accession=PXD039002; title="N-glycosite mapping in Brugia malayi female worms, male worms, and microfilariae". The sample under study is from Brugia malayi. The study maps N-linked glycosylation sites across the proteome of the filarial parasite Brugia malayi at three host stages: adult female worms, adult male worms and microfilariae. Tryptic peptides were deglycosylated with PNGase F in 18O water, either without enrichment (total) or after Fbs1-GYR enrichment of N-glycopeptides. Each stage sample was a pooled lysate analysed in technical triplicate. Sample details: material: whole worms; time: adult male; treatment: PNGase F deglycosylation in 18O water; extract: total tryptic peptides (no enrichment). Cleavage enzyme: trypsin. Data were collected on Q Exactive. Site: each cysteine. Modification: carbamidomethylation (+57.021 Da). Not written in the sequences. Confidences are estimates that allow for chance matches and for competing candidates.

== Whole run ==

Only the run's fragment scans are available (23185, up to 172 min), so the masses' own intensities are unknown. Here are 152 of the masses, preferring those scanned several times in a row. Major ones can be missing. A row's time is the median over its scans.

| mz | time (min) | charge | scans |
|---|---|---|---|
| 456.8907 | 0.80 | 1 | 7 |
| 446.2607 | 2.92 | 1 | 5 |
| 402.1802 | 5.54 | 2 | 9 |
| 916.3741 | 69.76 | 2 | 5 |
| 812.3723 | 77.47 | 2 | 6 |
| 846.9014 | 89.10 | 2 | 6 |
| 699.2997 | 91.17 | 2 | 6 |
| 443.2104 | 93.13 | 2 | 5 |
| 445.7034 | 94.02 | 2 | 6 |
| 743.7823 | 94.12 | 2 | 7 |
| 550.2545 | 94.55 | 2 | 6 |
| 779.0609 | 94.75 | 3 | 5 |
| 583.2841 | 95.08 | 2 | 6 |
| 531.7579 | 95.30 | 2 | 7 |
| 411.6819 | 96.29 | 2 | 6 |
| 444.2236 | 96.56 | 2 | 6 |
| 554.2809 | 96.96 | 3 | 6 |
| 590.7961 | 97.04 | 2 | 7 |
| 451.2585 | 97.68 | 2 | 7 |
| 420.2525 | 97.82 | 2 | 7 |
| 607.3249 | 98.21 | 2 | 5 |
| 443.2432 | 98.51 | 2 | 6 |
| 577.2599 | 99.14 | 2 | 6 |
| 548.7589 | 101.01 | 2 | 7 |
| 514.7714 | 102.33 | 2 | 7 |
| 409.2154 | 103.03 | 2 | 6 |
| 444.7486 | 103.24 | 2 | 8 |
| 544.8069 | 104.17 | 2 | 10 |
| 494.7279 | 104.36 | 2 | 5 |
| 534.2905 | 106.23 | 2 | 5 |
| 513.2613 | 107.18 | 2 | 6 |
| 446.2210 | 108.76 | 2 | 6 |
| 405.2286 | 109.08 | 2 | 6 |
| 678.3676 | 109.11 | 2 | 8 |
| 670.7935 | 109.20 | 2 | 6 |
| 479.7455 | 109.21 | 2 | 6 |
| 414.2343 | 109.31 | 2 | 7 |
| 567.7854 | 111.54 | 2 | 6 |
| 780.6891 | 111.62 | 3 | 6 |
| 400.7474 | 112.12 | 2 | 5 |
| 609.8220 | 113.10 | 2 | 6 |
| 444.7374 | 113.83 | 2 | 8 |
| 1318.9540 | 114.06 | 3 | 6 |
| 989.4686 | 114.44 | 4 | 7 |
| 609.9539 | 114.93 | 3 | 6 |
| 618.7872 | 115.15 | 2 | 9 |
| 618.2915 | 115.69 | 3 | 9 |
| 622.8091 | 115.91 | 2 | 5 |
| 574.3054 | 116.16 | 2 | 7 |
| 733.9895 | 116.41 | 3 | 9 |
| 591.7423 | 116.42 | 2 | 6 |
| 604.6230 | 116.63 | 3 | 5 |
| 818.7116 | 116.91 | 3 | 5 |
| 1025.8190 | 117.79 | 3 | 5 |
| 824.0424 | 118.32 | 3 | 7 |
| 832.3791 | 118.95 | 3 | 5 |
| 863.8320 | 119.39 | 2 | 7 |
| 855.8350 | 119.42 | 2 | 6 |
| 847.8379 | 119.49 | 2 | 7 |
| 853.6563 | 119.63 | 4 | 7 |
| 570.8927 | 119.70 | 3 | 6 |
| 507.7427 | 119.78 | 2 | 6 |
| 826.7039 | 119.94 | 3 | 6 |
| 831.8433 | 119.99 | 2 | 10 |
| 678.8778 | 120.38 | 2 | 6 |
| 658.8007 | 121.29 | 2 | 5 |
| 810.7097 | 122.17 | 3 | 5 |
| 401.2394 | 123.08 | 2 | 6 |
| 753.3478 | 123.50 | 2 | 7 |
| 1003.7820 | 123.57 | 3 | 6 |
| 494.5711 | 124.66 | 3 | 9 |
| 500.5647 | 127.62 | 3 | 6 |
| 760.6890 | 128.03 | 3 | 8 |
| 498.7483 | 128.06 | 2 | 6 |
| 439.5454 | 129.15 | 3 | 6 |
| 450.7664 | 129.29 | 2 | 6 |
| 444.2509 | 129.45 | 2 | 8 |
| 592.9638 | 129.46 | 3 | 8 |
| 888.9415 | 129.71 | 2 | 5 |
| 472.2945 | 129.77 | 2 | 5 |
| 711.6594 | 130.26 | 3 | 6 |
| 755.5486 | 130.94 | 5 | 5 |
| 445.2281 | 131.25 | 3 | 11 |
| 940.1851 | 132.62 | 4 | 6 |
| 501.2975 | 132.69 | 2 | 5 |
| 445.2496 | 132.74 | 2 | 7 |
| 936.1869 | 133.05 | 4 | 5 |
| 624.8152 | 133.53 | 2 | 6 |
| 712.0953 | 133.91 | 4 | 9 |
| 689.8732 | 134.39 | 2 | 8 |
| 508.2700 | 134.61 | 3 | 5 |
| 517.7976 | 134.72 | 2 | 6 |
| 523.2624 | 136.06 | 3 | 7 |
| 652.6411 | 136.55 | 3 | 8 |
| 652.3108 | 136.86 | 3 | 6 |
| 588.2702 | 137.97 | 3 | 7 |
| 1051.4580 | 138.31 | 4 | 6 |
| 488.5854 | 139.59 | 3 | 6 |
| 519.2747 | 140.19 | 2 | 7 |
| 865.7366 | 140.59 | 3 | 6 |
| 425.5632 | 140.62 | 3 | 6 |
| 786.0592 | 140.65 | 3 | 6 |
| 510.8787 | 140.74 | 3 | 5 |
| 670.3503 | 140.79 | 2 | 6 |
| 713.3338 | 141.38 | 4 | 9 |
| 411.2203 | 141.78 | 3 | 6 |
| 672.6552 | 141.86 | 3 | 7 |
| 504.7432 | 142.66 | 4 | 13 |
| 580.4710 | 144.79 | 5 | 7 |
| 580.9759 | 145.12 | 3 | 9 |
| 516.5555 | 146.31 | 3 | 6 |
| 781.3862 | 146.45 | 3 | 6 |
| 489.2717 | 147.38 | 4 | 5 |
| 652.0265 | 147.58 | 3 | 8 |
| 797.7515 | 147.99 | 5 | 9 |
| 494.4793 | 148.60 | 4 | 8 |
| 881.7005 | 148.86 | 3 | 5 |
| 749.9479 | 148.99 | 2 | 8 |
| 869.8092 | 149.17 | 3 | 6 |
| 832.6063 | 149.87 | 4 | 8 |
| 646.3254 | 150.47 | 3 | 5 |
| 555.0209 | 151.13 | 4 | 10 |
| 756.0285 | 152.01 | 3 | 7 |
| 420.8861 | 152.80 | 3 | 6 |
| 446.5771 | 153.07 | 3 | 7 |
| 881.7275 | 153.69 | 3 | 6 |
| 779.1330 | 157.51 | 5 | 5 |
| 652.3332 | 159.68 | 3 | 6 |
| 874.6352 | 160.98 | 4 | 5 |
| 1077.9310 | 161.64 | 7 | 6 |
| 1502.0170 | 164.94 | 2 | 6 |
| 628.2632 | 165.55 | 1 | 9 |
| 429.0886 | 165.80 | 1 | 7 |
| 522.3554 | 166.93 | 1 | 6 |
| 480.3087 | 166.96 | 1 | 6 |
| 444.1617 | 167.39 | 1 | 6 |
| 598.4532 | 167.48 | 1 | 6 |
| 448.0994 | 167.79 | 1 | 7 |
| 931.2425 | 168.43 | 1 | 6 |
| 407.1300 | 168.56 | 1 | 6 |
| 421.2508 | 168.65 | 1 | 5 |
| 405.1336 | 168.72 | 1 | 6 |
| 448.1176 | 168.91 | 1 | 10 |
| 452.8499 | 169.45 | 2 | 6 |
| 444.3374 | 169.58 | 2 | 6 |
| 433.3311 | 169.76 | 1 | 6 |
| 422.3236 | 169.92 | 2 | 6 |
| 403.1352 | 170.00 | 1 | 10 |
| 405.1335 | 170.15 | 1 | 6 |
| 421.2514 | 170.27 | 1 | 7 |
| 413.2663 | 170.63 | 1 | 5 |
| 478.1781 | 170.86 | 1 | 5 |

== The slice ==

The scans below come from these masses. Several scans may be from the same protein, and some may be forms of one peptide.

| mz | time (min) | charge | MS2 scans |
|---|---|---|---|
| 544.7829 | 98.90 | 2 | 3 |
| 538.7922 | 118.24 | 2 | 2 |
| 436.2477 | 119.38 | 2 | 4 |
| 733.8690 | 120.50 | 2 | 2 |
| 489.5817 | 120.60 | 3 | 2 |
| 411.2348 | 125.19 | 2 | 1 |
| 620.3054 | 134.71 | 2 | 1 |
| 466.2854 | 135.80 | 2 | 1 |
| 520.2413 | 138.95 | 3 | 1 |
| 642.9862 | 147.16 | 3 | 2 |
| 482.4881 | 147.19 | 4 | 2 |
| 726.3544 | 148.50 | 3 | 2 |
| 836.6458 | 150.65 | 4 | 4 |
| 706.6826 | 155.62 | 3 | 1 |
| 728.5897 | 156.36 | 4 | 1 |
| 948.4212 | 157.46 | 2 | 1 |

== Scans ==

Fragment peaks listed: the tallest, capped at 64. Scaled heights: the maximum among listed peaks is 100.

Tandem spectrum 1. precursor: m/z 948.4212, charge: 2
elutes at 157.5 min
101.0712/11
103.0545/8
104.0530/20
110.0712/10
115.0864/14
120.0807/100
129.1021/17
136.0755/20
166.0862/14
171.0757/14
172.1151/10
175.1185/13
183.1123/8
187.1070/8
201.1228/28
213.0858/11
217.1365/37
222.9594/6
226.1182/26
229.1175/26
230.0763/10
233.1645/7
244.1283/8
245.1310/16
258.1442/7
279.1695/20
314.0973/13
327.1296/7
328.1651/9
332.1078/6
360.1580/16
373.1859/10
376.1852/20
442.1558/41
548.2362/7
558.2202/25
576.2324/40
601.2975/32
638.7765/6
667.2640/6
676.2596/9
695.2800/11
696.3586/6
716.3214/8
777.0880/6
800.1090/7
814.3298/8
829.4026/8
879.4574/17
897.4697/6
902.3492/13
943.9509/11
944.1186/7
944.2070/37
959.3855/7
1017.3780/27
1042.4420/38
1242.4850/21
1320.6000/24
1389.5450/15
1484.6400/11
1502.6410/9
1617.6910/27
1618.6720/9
Sequences that fit:
* MIDSEPDNDPQFLDLF 0.99
Interpreted peaks: 101.07 (imm Q); 104.05 (imm M); 120.08 (imm F); 166.09 (y1); 201.12 (ID-CO internal); 213.09 (PD internal); 217.14 (a2); 226.12 (PQ internal); 229.12 (ID internal); 230.08 (DN internal); 245.13 (b2); 279.17 (y2); 314.10 (DSE-H2O internal); 327.13 (PDN internal); 332.11 (DSE internal); 360.16 (b3); 373.19 (PQF internal); 376.19 (y3-H2O); 442.16 (PDND internal); 548.24 (a5); 558.22 (b5-H2O); 576.23 (b5); 601.30 (PQFLD internal); 667.26 (PDNDPQ internal); 879.46 (y7); 902.35 (b8); 1017.38 (b9); 1242.49 (b11); 1320.60 (y11); 1389.55 (b12); 1484.64 (b13-H2O); 1502.64 (b13)

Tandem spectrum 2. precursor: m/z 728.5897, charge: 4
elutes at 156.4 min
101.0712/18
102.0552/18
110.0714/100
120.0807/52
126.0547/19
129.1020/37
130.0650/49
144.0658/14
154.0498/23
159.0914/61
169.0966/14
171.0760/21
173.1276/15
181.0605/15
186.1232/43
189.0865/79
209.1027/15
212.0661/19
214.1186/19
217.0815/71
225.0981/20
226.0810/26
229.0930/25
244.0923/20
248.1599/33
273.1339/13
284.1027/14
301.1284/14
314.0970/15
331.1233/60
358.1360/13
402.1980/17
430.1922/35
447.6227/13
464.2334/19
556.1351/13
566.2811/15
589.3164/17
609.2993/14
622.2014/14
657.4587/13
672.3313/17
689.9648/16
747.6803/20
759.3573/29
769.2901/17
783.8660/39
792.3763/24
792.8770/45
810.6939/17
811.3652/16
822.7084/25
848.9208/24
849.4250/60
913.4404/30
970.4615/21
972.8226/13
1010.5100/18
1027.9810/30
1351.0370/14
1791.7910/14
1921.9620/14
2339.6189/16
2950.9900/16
Sequences that fit:
* SENVQNWNNELQNNFAHLSAHSETK 0.90
Interpreted peaks: 101.07 (imm Q); 102.06 (imm E); 110.07 (imm H); 120.08 (imm F); 129.10 (y1-H2O); 159.09 (imm W); 186.12 (NV-CO internal); 189.09 (a2); 209.10 (AH internal); 214.12 (NV internal); 217.08 (b2); 225.10 (HS internal); 226.08 (EN-H2O internal); 229.09 (NN internal); 244.09 (EN internal); 248.16 (y2); 273.13 (NW-CO internal); 301.13 (NW internal); 314.10 (b3-NH3); 331.12 (b3); 358.14 (NNE internal); 402.20 (a4); 430.19 (b4); 464.23 (y4); 566.28 (y15³⁺); 609.30 (y16³⁺); 672.33 (y6); 759.36 (y7); 783.87 (y14-NH3²⁺); 792.38 (y14²⁺); 792.88 (y14²⁺ M+1); 848.92 (y15²⁺); 913.44 (y16²⁺); 970.46 (y17²⁺)

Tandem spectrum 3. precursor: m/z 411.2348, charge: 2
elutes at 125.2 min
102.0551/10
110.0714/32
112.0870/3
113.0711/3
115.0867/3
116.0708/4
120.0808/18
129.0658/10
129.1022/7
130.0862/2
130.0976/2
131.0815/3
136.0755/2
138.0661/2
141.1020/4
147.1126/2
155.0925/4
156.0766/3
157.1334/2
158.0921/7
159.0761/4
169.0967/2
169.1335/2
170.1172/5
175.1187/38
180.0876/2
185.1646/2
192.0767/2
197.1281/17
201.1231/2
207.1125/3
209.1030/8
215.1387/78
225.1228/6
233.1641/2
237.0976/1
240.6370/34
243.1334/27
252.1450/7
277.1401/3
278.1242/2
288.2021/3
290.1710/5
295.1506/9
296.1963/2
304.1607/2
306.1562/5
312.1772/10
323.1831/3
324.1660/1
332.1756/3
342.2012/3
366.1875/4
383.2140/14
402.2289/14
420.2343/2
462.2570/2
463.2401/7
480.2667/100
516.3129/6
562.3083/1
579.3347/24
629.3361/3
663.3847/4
Sequences that fit:
* EIVPAHR 0.99
Interpreted peaks: 102.06 (a1); 110.07 (imm H); 112.09 (imm R-NH3); 141.10 (PA-CO internal); 158.09 (y1-NH3); 169.10 (PA internal); 169.13 (VP-CO internal); 175.12 (y1); 197.13 (VP internal); 209.10 (AH internal); 215.14 (a2); 225.12 (b2-H2O); 240.64 (y4²⁺); 243.13 (b2); 290.17 (y5²⁺); 295.15 (y2-NH3); 306.16 (PAH internal); 312.18 (y2); 342.20 (b3); 366.19 (y3-NH3); 383.21 (y3); 402.23 (precursor-H2O²⁺); 462.26 (y4-H2O); 463.24 (y4-NH3); 480.27 (y4); 562.31 (y5-NH3); 579.33 (y5); 629.34 (b6-H2O)

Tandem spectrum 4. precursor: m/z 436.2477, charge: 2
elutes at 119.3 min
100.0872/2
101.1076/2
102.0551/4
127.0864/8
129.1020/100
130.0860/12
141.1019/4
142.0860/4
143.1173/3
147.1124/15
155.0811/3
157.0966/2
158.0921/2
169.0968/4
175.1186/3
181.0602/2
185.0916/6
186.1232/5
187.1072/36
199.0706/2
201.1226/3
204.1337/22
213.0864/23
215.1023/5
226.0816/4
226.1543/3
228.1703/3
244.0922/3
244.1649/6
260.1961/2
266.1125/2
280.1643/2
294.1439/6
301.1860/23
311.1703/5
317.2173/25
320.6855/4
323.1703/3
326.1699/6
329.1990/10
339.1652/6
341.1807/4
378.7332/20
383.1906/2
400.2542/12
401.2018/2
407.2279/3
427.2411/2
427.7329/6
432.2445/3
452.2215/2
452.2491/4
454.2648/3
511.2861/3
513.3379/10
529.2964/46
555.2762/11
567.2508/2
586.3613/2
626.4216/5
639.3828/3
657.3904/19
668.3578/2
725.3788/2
Sequences that fit:
* DVKPDIGK 0.99
Interpreted peaks: 101.11 (imm K); 129.10 (y1-H2O); 130.09 (y1-NH3); 147.11 (y1); 185.09 (PD-CO internal); 186.12 (y2-H2O); 187.11 (a2); 204.13 (y2); 213.09 (PD internal); 215.10 (b2); 226.15 (KP internal); 228.17 (VK internal); 317.22 (y3); 320.69 (y6-NH3²⁺); 326.17 (b3-NH3); 329.20 (y6²⁺); 341.18 (KPD internal); 378.73 (y7²⁺); 383.19 (PDIG internal); 427.24 (precursor-H2O²⁺); 427.73 (precursor-NH3²⁺); 432.24 (y4); 454.26 (KPDI internal); 511.29 (y5-H2O); 529.30 (y5); 555.28 (b5); 639.38 (y6-H2O); 657.39 (y6); 668.36 (b6); 725.38 (b7)

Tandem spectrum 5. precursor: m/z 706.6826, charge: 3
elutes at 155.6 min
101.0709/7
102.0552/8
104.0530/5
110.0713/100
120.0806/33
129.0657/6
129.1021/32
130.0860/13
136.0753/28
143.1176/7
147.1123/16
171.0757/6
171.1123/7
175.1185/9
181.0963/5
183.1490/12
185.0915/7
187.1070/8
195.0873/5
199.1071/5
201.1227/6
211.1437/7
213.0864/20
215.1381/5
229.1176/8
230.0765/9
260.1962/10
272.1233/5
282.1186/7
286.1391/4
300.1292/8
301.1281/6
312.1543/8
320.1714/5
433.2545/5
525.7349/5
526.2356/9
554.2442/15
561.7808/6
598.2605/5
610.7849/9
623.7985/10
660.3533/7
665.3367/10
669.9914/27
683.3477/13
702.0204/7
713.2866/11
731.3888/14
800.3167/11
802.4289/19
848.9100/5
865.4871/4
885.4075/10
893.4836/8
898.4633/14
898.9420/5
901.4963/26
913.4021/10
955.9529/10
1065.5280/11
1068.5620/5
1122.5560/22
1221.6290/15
Sequences that fit: none found

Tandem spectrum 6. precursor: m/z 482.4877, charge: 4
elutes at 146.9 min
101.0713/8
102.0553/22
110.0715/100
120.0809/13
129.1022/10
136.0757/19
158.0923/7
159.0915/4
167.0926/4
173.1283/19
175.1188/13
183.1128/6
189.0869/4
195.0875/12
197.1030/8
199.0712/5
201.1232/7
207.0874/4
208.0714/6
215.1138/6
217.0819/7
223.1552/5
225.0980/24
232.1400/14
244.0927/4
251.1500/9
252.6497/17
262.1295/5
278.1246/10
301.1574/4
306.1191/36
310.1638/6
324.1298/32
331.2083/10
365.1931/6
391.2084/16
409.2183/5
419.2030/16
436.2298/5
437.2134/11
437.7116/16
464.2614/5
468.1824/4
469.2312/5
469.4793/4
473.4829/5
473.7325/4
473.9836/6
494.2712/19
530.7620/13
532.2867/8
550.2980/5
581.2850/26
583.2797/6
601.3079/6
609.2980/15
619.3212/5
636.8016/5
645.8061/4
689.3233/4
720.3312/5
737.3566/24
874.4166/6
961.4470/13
Sequences that fit:
* EGHIISETVSHQDYVGR 0.99
Interpreted peaks: 101.07 (imm Q); 102.06 (a1); 110.07 (imm H); 136.08 (imm Y); 158.09 (y1-NH3); 167.09 (GH-CO internal); 173.13 (IS-CO internal); 175.12 (y1); 183.11 (IS-H2O internal); 189.09 (SE-CO internal); 195.09 (GH internal); 197.10 (SH-CO internal); 199.07 (SE-H2O internal); 201.12 (IS internal); 207.09 (SH-H2O internal); 215.11 (y2-NH3); 217.08 (SE internal); 223.16 (HI-CO internal); 225.10 (SH internal); 232.14 (y2); 244.09 (QD internal); 251.15 (HI internal); 306.12 (b3-H2O); 310.16 (b6-H2O²⁺); 324.13 (b3); 331.21 (y3); 409.22 (a4); 419.20 (b4-H2O); 437.21 (b4); 437.71 (y7²⁺); 468.18 (SHQD internal); 494.27 (y4); 530.76 (y9²⁺); 532.29 (b5-H2O); 550.30 (b5); 581.29 (y10²⁺); 609.30 (y5); 619.32 (b6-H2O); 636.80 (y11-H2O²⁺); 645.81 (y11²⁺); 689.32 (y12²⁺); 720.33 (y6-NH3); 737.36 (y6); 874.42 (y7); 961.45 (y8)

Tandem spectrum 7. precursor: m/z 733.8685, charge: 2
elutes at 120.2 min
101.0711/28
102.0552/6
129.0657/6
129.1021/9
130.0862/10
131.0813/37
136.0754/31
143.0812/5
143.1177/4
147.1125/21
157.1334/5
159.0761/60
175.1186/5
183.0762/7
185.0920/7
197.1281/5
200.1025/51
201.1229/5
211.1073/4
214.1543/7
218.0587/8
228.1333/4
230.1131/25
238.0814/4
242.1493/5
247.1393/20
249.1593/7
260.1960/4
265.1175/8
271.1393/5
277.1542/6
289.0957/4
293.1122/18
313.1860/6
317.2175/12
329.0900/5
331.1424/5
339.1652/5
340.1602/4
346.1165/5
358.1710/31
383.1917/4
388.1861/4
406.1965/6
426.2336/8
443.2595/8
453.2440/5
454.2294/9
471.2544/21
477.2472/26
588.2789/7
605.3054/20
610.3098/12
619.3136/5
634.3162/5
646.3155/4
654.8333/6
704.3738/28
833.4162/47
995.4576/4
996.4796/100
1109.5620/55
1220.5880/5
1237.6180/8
Sequences that fit:
* SAAQLYEVQCGIK 0.99
Interpreted peaks: 101.07 (imm Q); 102.06 (imm E); 129.10 (y1-H2O); 130.09 (y1-NH3); 131.08 (a2); 136.08 (imm Y); 143.08 (AA internal); 147.11 (y1); 159.08 (b2); 200.10 (AQ internal); 214.15 (QL-CO internal); 218.06 (CG internal); 228.13 (VQ internal); 230.11 (b3); 242.15 (QL internal); 249.16 (LY-CO internal); 260.20 (y2); 265.12 (YE-CO internal); 271.14 (AAQ internal); 277.15 (LY internal); 289.10 (QC internal); 293.11 (YE internal); 313.19 (AQL internal); 317.22 (y3); 331.14 (CGI internal); 340.16 (b4-H2O); 346.12 (QCG internal); 358.17 (b4); 388.19 (LYE-H2O internal); 406.20 (LYE internal); 443.26 (a5); 453.24 (b5-H2O); 454.23 (b5-NH3); 471.25 (b5); 477.25 (y4); 588.28 (y5-NH3); 605.31 (y5); 610.31 (y10-H2O²⁺); 619.31 (y10²⁺); 634.32 (b6); 646.32 (y11-NH3²⁺); 654.83 (y11²⁺); 704.37 (y6); 833.42 (y7); 996.48 (y8); 1109.56 (y9); 1220.59 (y10-NH3); 1237.62 (y10)

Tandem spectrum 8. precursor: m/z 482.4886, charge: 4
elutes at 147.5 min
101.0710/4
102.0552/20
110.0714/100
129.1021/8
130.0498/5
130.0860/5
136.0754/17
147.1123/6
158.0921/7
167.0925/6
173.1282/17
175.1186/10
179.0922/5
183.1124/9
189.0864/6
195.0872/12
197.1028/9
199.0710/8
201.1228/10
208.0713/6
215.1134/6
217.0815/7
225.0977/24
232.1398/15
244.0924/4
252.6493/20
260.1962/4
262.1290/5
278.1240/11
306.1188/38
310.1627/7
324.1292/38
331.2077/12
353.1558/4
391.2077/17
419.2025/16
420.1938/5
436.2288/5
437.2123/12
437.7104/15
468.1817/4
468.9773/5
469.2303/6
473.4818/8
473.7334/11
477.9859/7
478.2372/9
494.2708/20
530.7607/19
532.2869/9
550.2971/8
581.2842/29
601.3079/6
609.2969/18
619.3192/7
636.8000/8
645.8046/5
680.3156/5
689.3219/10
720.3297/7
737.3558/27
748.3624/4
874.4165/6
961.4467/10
Same precursor as scan 6. Recurring here: that scan's y6, y7, y7²⁺, y8, y9²⁺, y10²⁺, y11²⁺ and y12²⁺.
Sequences that fit:
* EGHIISETVSHQDYVGR 0.99
Interpreted peaks: 101.07 (imm Q); 102.06 (a1); 110.07 (imm H); 136.08 (imm Y); 158.09 (y1-NH3); 167.09 (GH-CO internal); 173.13 (IS-CO internal); 175.12 (y1); 183.11 (IS-H2O internal); 189.09 (SE-CO internal); 195.09 (GH internal); 197.10 (SH-CO internal); 199.07 (SE-H2O internal); 201.12 (IS internal); 215.11 (y2-NH3); 217.08 (SE internal); 225.10 (SH internal); 232.14 (y2); 244.09 (QD internal); 306.12 (b3-H2O); 310.16 (b6-H2O²⁺); 324.13 (b3); 331.21 (y3); 353.16 (SHQ internal); 419.20 (b4-H2O); 437.21 (b4); 437.71 (y7²⁺); 468.18 (SHQD internal); 477.99 (precursor-H2O⁴⁺); 478.24 (precursor-H2O⁴⁺ M+1); 494.27 (y4); 530.76 (y9²⁺); 532.29 (b5-H2O); 550.30 (b5); 581.28 (y10²⁺); 609.30 (y5); 619.32 (b6-H2O); 636.80 (y11-H2O²⁺); 645.80 (y11²⁺); 680.32 (y12-H2O²⁺); 689.32 (y12²⁺); 720.33 (y6-NH3); 737.36 (y6); 748.36 (b7-H2O); 874.42 (y7); 961.45 (y8)

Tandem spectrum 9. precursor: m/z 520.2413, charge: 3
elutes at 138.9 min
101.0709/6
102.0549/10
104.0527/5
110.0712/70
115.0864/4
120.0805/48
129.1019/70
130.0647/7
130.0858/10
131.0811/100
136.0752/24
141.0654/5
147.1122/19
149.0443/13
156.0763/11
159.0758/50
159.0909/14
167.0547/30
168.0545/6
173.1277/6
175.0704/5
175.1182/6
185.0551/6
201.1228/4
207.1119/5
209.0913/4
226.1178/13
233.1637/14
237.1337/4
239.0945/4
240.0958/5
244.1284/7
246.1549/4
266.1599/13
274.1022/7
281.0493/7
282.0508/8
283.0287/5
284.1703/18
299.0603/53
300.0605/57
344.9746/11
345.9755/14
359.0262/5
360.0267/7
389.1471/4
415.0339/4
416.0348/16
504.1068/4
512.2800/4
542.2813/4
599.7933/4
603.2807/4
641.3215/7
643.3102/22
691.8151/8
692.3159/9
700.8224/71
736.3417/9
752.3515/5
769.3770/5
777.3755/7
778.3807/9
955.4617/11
Sequences that fit:
* SADSDKWQEEVHK 0.99
Interpreted peaks: 101.07 (imm Q); 102.05 (imm E); 110.07 (imm H); 129.10 (y1-H2O); 130.09 (y1-NH3); 131.08 (a2); 141.07 (b2-H2O); 147.11 (y1); 159.08 (b2); 159.09 (imm W); 237.13 (VH internal); 244.13 (DK internal); 266.16 (y2-H2O); 274.10 (b3); 284.17 (y2); 512.28 (y4); 542.28 (y8²⁺); 599.79 (y9²⁺); 641.32 (y5); 643.31 (y10²⁺); 691.82 (y11-H2O²⁺); 692.32 (y11-NH3²⁺); 700.82 (y11²⁺); 736.34 (y12²⁺); 752.35 (y6-NH3); 769.38 (y6); 955.46 (y7)

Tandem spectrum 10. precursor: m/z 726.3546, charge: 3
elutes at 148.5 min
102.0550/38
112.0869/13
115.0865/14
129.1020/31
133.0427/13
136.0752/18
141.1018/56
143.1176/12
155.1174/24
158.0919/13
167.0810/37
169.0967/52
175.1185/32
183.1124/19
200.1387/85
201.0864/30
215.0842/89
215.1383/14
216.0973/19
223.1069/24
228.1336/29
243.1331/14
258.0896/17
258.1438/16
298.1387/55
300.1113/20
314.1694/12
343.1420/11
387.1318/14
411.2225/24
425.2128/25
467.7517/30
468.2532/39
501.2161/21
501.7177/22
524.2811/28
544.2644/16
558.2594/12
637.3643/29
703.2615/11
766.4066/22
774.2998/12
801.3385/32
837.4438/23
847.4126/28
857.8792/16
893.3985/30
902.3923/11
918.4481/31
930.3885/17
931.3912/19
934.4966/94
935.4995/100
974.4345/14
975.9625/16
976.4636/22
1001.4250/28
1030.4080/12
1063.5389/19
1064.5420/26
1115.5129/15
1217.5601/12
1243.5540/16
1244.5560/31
Sequences that fit:
* NICRPCEAIEPAELVSYR 0.99
Interpreted peaks: 102.06 (imm E); 112.09 (imm R-NH3); 133.04 (imm C(cam)); 136.08 (imm Y); 158.09 (y1-NH3); 175.12 (y1); 200.14 (a2); 228.13 (b2); 298.14 (EPA internal); 314.17 (EAI internal); 387.13 (PCE internal); 411.22 (AIEP internal); 425.21 (y3); 467.75 (y8²⁺); 501.22 (b8²⁺); 501.72 (b8²⁺ M+1); 524.28 (y4); 544.26 (b4); 637.36 (y5); 766.41 (y6); 837.44 (y7); 902.39 (a7); 930.39 (b7); 931.39 (b7 M+1); 934.50 (y8); 935.50 (y8 M+1); 1001.43 (b8); 1063.54 (y9); 1064.54 (y9 M+1); 1243.55 (b10)

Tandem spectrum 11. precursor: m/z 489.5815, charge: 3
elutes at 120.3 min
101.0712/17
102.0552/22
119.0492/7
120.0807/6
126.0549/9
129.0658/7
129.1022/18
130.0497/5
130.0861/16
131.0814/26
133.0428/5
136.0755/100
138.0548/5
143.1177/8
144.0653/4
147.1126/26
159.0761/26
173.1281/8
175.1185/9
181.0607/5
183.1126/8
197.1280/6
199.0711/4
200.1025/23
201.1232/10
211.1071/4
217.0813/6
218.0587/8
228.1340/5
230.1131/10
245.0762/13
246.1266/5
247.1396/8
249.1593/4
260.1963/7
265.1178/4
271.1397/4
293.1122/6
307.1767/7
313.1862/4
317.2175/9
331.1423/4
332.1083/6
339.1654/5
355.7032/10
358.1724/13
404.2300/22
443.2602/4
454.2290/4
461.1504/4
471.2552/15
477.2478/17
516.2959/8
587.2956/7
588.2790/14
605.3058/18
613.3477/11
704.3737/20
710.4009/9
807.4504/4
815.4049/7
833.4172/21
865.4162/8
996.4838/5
Same neutral mass as scan 7, in a different charge state and at about the same time. The peaks in common include that scan's y1, y2, y3, y4, y5, y6, y7 and y8.
Sequences that fit:
* SAAQLYEVQCGIK 0.99
Interpreted peaks: 101.07 (imm Q); 102.06 (imm E); 129.10 (y1-H2O); 130.09 (y1-NH3); 131.08 (a2); 133.04 (imm C(cam)); 136.08 (imm Y); 147.11 (y1); 159.08 (b2); 200.10 (AQ internal); 218.06 (CG internal); 228.13 (VQ internal); 230.11 (b3); 260.20 (y2); 265.12 (YE-CO internal); 271.14 (AAQ internal); 293.11 (YE internal); 313.19 (AQL internal); 317.22 (y3); 331.14 (CGI internal); 358.17 (b4); 443.26 (a5); 454.23 (b5-NH3); 471.26 (b5); 477.25 (y4); 588.28 (y5-NH3); 605.31 (y5); 704.37 (y6); 815.40 (y7-H2O); 833.42 (y7); 996.48 (y8)

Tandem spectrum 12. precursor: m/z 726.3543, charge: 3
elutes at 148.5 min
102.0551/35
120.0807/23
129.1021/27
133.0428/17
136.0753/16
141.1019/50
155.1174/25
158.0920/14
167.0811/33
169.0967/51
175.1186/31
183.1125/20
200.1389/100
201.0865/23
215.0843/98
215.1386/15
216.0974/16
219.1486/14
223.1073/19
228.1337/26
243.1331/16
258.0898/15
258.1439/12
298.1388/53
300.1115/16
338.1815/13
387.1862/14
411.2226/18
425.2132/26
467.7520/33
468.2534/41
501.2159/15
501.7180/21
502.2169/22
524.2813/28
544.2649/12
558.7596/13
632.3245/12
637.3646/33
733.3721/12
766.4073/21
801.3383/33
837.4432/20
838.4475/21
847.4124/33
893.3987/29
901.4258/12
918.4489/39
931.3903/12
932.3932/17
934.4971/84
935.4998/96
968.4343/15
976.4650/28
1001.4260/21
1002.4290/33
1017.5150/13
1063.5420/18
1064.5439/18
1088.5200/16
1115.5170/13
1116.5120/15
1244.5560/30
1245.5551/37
The same precursor as scan 10 and at about the same time. Recurring here: that scan's y3, y4, y5, y6, y7, y8, y8²⁺ and y9.
Sequences that fit:
* NICRPCEAIEPAELVSYR 0.99
Interpreted peaks: 102.06 (imm E); 133.04 (imm C(cam)); 136.08 (imm Y); 158.09 (y1-NH3); 175.12 (y1); 200.14 (a2); 228.13 (b2); 298.14 (EPA internal); 338.18 (y2); 411.22 (AIEP internal); 425.21 (y3); 467.75 (y8²⁺); 501.22 (b8²⁺); 524.28 (y4); 544.26 (b4); 637.36 (y5); 766.41 (y6); 837.44 (y7); 838.45 (y7 M+1); 934.50 (y8); 935.50 (y8 M+1); 1001.43 (b8); 1063.54 (y9); 1064.54 (y9 M+1)

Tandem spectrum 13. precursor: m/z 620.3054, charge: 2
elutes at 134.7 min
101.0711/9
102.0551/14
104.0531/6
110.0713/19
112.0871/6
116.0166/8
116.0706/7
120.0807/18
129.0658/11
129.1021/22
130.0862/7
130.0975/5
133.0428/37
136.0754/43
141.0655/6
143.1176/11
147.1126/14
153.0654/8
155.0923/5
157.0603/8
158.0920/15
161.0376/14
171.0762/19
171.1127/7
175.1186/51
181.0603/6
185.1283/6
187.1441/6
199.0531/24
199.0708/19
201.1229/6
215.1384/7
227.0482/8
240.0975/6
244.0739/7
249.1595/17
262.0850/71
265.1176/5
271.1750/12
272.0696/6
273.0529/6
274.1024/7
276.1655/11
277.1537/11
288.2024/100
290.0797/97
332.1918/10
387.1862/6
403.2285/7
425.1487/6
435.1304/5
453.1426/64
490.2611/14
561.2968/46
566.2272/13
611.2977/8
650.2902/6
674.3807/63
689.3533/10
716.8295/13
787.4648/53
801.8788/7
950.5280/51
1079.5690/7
Sequences that fit:
* CEYLLASDLR 0.99
Interpreted peaks: 102.06 (imm E); 112.09 (imm R-NH3); 133.04 (a1); 136.08 (imm Y); 158.09 (y1-NH3); 175.12 (y1); 185.13 (LA internal); 249.16 (YL-CO internal); 262.09 (a2); 271.18 (y2-NH3); 272.07 (b2-H2O); 274.10 (ASD internal); 277.15 (YL internal); 288.20 (y2); 290.08 (b2); 387.19 (LASD internal); 403.23 (y3); 425.15 (a3); 435.13 (b3-H2O); 453.14 (b3); 490.26 (y4); 561.30 (y5); 566.23 (b4); 611.30 (precursor-H2O²⁺); 674.38 (y6); 787.46 (y7); 950.53 (y8); 1079.57 (y9)

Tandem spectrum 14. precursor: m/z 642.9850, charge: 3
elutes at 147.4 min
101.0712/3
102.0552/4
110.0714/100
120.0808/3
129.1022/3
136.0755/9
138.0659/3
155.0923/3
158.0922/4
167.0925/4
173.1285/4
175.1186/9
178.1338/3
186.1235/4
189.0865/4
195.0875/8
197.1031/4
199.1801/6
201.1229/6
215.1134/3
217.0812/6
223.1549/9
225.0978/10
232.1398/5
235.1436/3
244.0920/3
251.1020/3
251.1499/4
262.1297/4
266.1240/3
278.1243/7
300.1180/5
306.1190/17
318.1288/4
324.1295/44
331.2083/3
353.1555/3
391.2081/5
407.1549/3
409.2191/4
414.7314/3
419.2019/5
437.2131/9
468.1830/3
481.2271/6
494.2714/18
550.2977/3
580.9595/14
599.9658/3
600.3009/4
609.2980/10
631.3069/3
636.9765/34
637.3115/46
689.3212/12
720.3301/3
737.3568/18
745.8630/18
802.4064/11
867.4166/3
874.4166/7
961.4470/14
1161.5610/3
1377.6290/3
The same neutral mass as scan 8, at another charge and at about the same time. Shared peaks include scan 8's y2, y3, y4, y5, y6, y7, y8 and y12²⁺.
Sequences that fit:
* EGHIISETVSHQDYVGR 0.90
Interpreted peaks: 101.07 (imm Q); 102.06 (a1); 110.07 (imm H); 136.08 (imm Y); 158.09 (y1-NH3); 167.09 (GH-CO internal); 173.13 (IS-CO internal); 175.12 (y1); 189.09 (SE-CO internal); 195.09 (GH internal); 197.10 (SH-CO internal); 201.12 (IS internal); 215.11 (y2-NH3); 217.08 (SE internal); 223.15 (HI-CO internal); 225.10 (SH internal); 232.14 (y2); 244.09 (QD internal); 251.15 (HI internal); 266.12 (HQ internal); 300.12 (SET-H2O internal); 306.12 (b3-H2O); 318.13 (SET internal); 324.13 (b3); 331.21 (y3); 353.16 (SHQ internal); 407.15 (QDY internal); 409.22 (a4); 419.20 (b4-H2O); 437.21 (b4); 468.18 (SHQD internal); 481.23 (y8²⁺); 494.27 (y4); 550.30 (b5); 580.96 (y15³⁺); 599.97 (y16³⁺); 600.30 (y16³⁺ M+1); 609.30 (y5); 636.98 (precursor-H2O³⁺); 637.31 (precursor-NH3³⁺); 689.32 (y12²⁺); 720.33 (y6-NH3); 737.36 (y6); 745.86 (y13²⁺); 802.41 (y14²⁺); 867.42 (b8); 874.42 (y7); 961.45 (y8); 1161.56 (y10); 1377.63 (y12)

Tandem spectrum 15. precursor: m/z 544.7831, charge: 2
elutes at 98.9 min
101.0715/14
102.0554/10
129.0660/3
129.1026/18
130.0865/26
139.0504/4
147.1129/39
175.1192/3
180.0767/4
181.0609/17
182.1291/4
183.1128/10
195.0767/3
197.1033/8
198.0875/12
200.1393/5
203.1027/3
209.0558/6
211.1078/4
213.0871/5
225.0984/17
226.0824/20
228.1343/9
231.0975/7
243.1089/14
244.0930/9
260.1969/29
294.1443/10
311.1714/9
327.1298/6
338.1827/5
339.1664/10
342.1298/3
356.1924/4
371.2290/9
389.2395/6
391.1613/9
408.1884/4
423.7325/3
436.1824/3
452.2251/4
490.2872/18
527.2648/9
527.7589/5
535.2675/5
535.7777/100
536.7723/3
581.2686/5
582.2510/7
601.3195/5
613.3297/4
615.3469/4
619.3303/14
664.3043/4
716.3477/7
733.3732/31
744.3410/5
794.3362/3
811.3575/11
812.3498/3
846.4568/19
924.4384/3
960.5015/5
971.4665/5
Sequences that fit:
* QNLNETEIK 0.99
Interpreted peaks: 101.07 (a1); 102.06 (imm E); 129.10 (y1-H2O); 130.09 (y1-NH3); 147.11 (y1); 200.14 (NL-CO internal); 203.10 (ET-CO internal); 213.09 (ET-H2O internal); 225.10 (b2-H2O); 226.08 (b2-NH3); 228.13 (NL internal); 231.10 (ET internal); 243.11 (b2); 244.09 (NE internal); 260.20 (y2); 338.18 (b3-H2O); 339.17 (b3-NH3); 356.19 (b3); 371.23 (y3-H2O); 389.24 (y3); 423.73 (y7²⁺); 452.23 (b4-H2O); 490.29 (y4); 535.78 (precursor-H2O²⁺); 581.27 (b5-H2O); 582.25 (b5-NH3); 601.32 (y5-H2O); 619.33 (y5); 716.35 (y6-NH3); 733.37 (y6); 811.36 (b7-H2O); 812.35 (b7-NH3); 846.46 (y7); 924.44 (b8-H2O); 960.50 (y8)

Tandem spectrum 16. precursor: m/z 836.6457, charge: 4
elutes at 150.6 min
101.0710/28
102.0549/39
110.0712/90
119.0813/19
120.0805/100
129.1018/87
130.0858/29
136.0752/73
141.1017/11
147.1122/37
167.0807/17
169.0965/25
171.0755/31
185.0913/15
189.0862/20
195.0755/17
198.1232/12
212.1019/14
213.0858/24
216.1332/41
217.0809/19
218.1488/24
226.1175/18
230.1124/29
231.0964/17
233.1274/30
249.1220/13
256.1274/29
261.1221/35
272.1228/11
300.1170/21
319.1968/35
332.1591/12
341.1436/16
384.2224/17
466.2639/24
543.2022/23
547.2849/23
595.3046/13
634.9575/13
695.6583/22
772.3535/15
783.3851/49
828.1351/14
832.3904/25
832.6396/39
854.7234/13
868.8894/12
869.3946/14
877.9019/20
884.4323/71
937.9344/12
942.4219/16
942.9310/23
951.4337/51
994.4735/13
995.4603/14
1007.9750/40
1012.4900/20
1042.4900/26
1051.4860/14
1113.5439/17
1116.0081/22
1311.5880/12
Sequences that fit:
* YPASKPQDSDVLHGDGSFISETQTSTEFTAK 0.99
Interpreted peaks: 101.07 (imm Q); 102.05 (imm E); 110.07 (imm H); 120.08 (imm F); 129.10 (y1-H2O); 130.09 (y1-NH3); 136.08 (imm Y); 141.10 (PA-CO internal); 147.11 (y1); 169.10 (PA internal); 171.08 (TS-H2O internal); 189.09 (TS internal); 198.12 (PQ-CO internal); 212.10 (TQ-H2O internal); 213.09 (ET-H2O internal); 216.13 (SK internal); 217.08 (SE internal); 218.15 (y2); 226.12 (PQ internal); 230.11 (TQ internal); 231.10 (ET internal); 233.13 (a2); 249.12 (FT internal); 256.13 (PAS internal); 261.12 (b2); 319.20 (y3); 332.16 (b3); 341.14 (PQD internal); 384.22 (PASK internal); 466.26 (y4); 543.20 (PQDSD internal); 547.28 (b5); 595.30 (y5); 783.39 (y7); 832.39 (precursor-NH3⁴⁺); 832.64 (precursor-NH3⁴⁺ M+1); 868.89 (b17-H2O²⁺); 869.39 (b17-H2O²⁺ M+1); 877.90 (b17²⁺); 884.43 (y8); 942.42 (b18-H2O²⁺); 942.93 (b18-H2O²⁺ M+1); 951.43 (b18²⁺); 994.47 (y9-H2O); 995.46 (y9-NH3); 1007.98 (b19²⁺); 1012.49 (y9); 1042.49 (b20-H2O²⁺); 1051.49 (b20²⁺); 1113.54 (y10); 1116.01 (b21²⁺)

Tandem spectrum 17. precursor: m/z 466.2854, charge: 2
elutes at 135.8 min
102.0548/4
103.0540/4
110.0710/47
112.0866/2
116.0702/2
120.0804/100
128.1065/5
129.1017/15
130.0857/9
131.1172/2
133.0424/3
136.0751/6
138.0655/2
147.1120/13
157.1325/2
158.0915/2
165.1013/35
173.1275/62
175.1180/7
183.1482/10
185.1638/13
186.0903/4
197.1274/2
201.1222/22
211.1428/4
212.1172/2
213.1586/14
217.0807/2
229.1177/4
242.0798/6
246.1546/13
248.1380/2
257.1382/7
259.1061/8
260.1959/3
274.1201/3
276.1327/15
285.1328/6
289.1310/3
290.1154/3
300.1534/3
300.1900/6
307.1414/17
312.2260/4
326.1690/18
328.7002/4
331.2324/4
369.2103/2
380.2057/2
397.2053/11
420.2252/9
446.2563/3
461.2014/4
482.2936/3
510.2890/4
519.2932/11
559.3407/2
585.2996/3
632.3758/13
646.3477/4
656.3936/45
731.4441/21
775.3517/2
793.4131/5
Sequences that fit:
* SIVLVICK 0.99
Interpreted peaks: 129.10 (y1-H2O); 130.09 (y1-NH3); 133.04 (imm C(cam)); 147.11 (y1); 173.13 (a2); 201.12 (b2); 289.13 (y2-H2O); 290.12 (y2-NH3); 300.19 (b3); 307.14 (y2); 312.23 (VLV internal); 420.23 (y3); 519.29 (y4); 632.38 (y5); 731.44 (y6)

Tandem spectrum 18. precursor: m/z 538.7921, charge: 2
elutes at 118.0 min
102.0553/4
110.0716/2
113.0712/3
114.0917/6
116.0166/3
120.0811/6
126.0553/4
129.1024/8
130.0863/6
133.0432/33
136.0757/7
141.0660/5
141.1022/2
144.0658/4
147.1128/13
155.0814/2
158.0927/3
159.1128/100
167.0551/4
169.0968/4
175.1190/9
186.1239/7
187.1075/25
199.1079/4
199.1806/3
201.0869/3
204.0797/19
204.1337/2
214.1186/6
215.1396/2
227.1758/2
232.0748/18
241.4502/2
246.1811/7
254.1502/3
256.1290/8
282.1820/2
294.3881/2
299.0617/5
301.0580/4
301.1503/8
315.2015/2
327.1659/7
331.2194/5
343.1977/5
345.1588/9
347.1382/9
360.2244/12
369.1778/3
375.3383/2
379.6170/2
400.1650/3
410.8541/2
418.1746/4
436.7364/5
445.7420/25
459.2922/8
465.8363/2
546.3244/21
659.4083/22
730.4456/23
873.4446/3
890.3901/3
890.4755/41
Sequences that fit:
* SVCALSVNVK 0.99
Interpreted peaks: 129.10 (y1-H2O); 130.09 (y1-NH3); 133.04 (imm C(cam)); 147.11 (y1); 159.11 (a2); 169.10 (b2-H2O); 186.12 (VN-CO internal); 187.11 (b2); 204.08 (CA-CO internal); 214.12 (VN internal); 232.07 (CA internal); 246.18 (y2); 301.15 (SVN internal); 343.20 (y3-NH3); 345.16 (CAL internal); 347.14 (b3); 360.22 (y3); 400.17 (b4-H2O); 418.17 (b4); 436.74 (y8-H2O²⁺); 445.74 (y8²⁺); 459.29 (y4); 546.32 (y5); 659.41 (y6); 730.45 (y7); 873.44 (y8-NH3); 890.48 (y8)

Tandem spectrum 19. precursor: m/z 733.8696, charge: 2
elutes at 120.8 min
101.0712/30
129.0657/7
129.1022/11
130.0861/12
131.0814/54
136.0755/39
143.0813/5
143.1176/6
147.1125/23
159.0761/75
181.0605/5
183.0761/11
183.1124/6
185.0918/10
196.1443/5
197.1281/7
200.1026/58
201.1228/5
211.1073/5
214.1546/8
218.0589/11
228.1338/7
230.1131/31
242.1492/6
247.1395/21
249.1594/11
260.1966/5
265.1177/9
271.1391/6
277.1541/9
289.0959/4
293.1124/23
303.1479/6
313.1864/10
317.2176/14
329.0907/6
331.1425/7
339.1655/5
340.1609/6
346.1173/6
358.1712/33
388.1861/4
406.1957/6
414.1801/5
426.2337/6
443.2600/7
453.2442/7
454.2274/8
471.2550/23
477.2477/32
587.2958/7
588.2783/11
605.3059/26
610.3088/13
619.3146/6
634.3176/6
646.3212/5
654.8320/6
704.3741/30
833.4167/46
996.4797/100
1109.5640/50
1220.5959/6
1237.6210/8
Same neutral mass as scan 11, at another charge and at about the same time. Recurring here: that scan's y1, y2, y3, y4, y5, y6, y7 and y8.
Sequences that fit:
* SAAQLYEVQCGIK 0.99
Interpreted peaks: 101.07 (imm Q); 129.10 (y1-H2O); 130.09 (y1-NH3); 131.08 (a2); 136.08 (imm Y); 143.08 (AA internal); 147.11 (y1); 159.08 (b2); 200.10 (AQ internal); 214.15 (QL-CO internal); 218.06 (CG internal); 228.13 (VQ internal); 230.11 (b3); 242.15 (QL internal); 249.16 (LY-CO internal); 260.20 (y2); 265.12 (YE-CO internal); 271.14 (AAQ internal); 277.15 (LY internal); 289.10 (QC internal); 293.11 (YE internal); 313.19 (AQL internal); 317.22 (y3); 331.14 (CGI internal); 340.16 (b4-H2O); 346.12 (QCG internal); 358.17 (b4); 388.19 (LYE-H2O internal); 406.20 (LYE internal); 443.26 (a5); 453.24 (b5-H2O); 454.23 (b5-NH3); 471.26 (b5); 477.25 (y4); 588.28 (y5-NH3); 605.31 (y5); 610.31 (y10-H2O²⁺); 619.31 (y10²⁺); 634.32 (b6); 646.32 (y11-NH3²⁺); 654.83 (y11²⁺); 704.37 (y6); 833.42 (y7); 996.48 (y8); 1109.56 (y9); 1220.60 (y10-NH3); 1237.62 (y10)

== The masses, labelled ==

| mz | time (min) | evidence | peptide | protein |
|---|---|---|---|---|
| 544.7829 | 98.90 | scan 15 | QNLNETEIK | Bma-ldh-1 |
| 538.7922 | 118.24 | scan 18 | SVCALSVNVK | Bma-ldh-1 |
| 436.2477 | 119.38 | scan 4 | DVKPDIGK | Bma-ldh-1 |
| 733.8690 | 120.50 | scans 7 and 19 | SAAQLYEVQCGIK | Bma-ldh-1 |
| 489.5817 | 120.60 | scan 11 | SAAQLYEVQCGIK | Bma-ldh-1 |
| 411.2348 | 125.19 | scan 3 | EIVPAHR | Bma-ldh-1 |
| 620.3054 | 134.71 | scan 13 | CEYLLASDLR | Vitellogenin domain-containing protein (A0A4E9FEZ1) |
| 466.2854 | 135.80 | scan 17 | SIVLVICK | Vitellogenin domain-containing protein (A0A4E9FEZ1) |
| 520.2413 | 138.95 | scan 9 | SADSDKWQEEVHK | Bma-ldh-1 |
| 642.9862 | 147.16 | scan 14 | EGHIISETVSHQDYVGR | Uncharacterized protein (A0A4E9F7P2) |
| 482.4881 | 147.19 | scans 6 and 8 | EGHIISETVSHQDYVGR | Uncharacterized protein (A0A4E9F7P2) |
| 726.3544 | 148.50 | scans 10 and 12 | NICRPCEAIEPAELVSYR | Vitellogenin domain-containing protein (A0A4E9FEZ1) |
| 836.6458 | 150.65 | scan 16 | YPASKPQDSDVLHGDGSFISETQTSTEFTAK | Uncharacterized protein (A0A4E9F7P2) |
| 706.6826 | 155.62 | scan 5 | unlabelled | - |
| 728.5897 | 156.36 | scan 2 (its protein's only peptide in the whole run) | SENVQNWNNELQNNFAHLSAHSETK | Bm500 (rests on one peptide) |
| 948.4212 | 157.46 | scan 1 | MIDSEPDNDPQFLDLF | Vitellogenin domain-containing protein (A0A4E9FEZ1) |

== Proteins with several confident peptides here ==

- Scans 1, 10, 12, 13 and 17: 4 peptides of Vitellogenin domain-containing protein (Bm14109, A0A4E9FEZ1). These scans cover residues 2620-2629, 2971-2978 and 3091-3124 of its 3125 residues.
- Scans 3, 4, 7, 9, 11, 15, 18 and 19: 6 peptides of L-lactate dehydrogenase (Bma-ldh-1, A0A0I9N7Y1). These scans cover residues 29-35, 231-251, 288-297, 325-333 and 338-350 of its 352 residues.
- Scans 6, 8, 14 and 16: 2 peptides of Uncharacterized protein (Bm4618, A0A4E9F7P2). These scans cover residues 325-355 and 654-670 of its 2977 residues.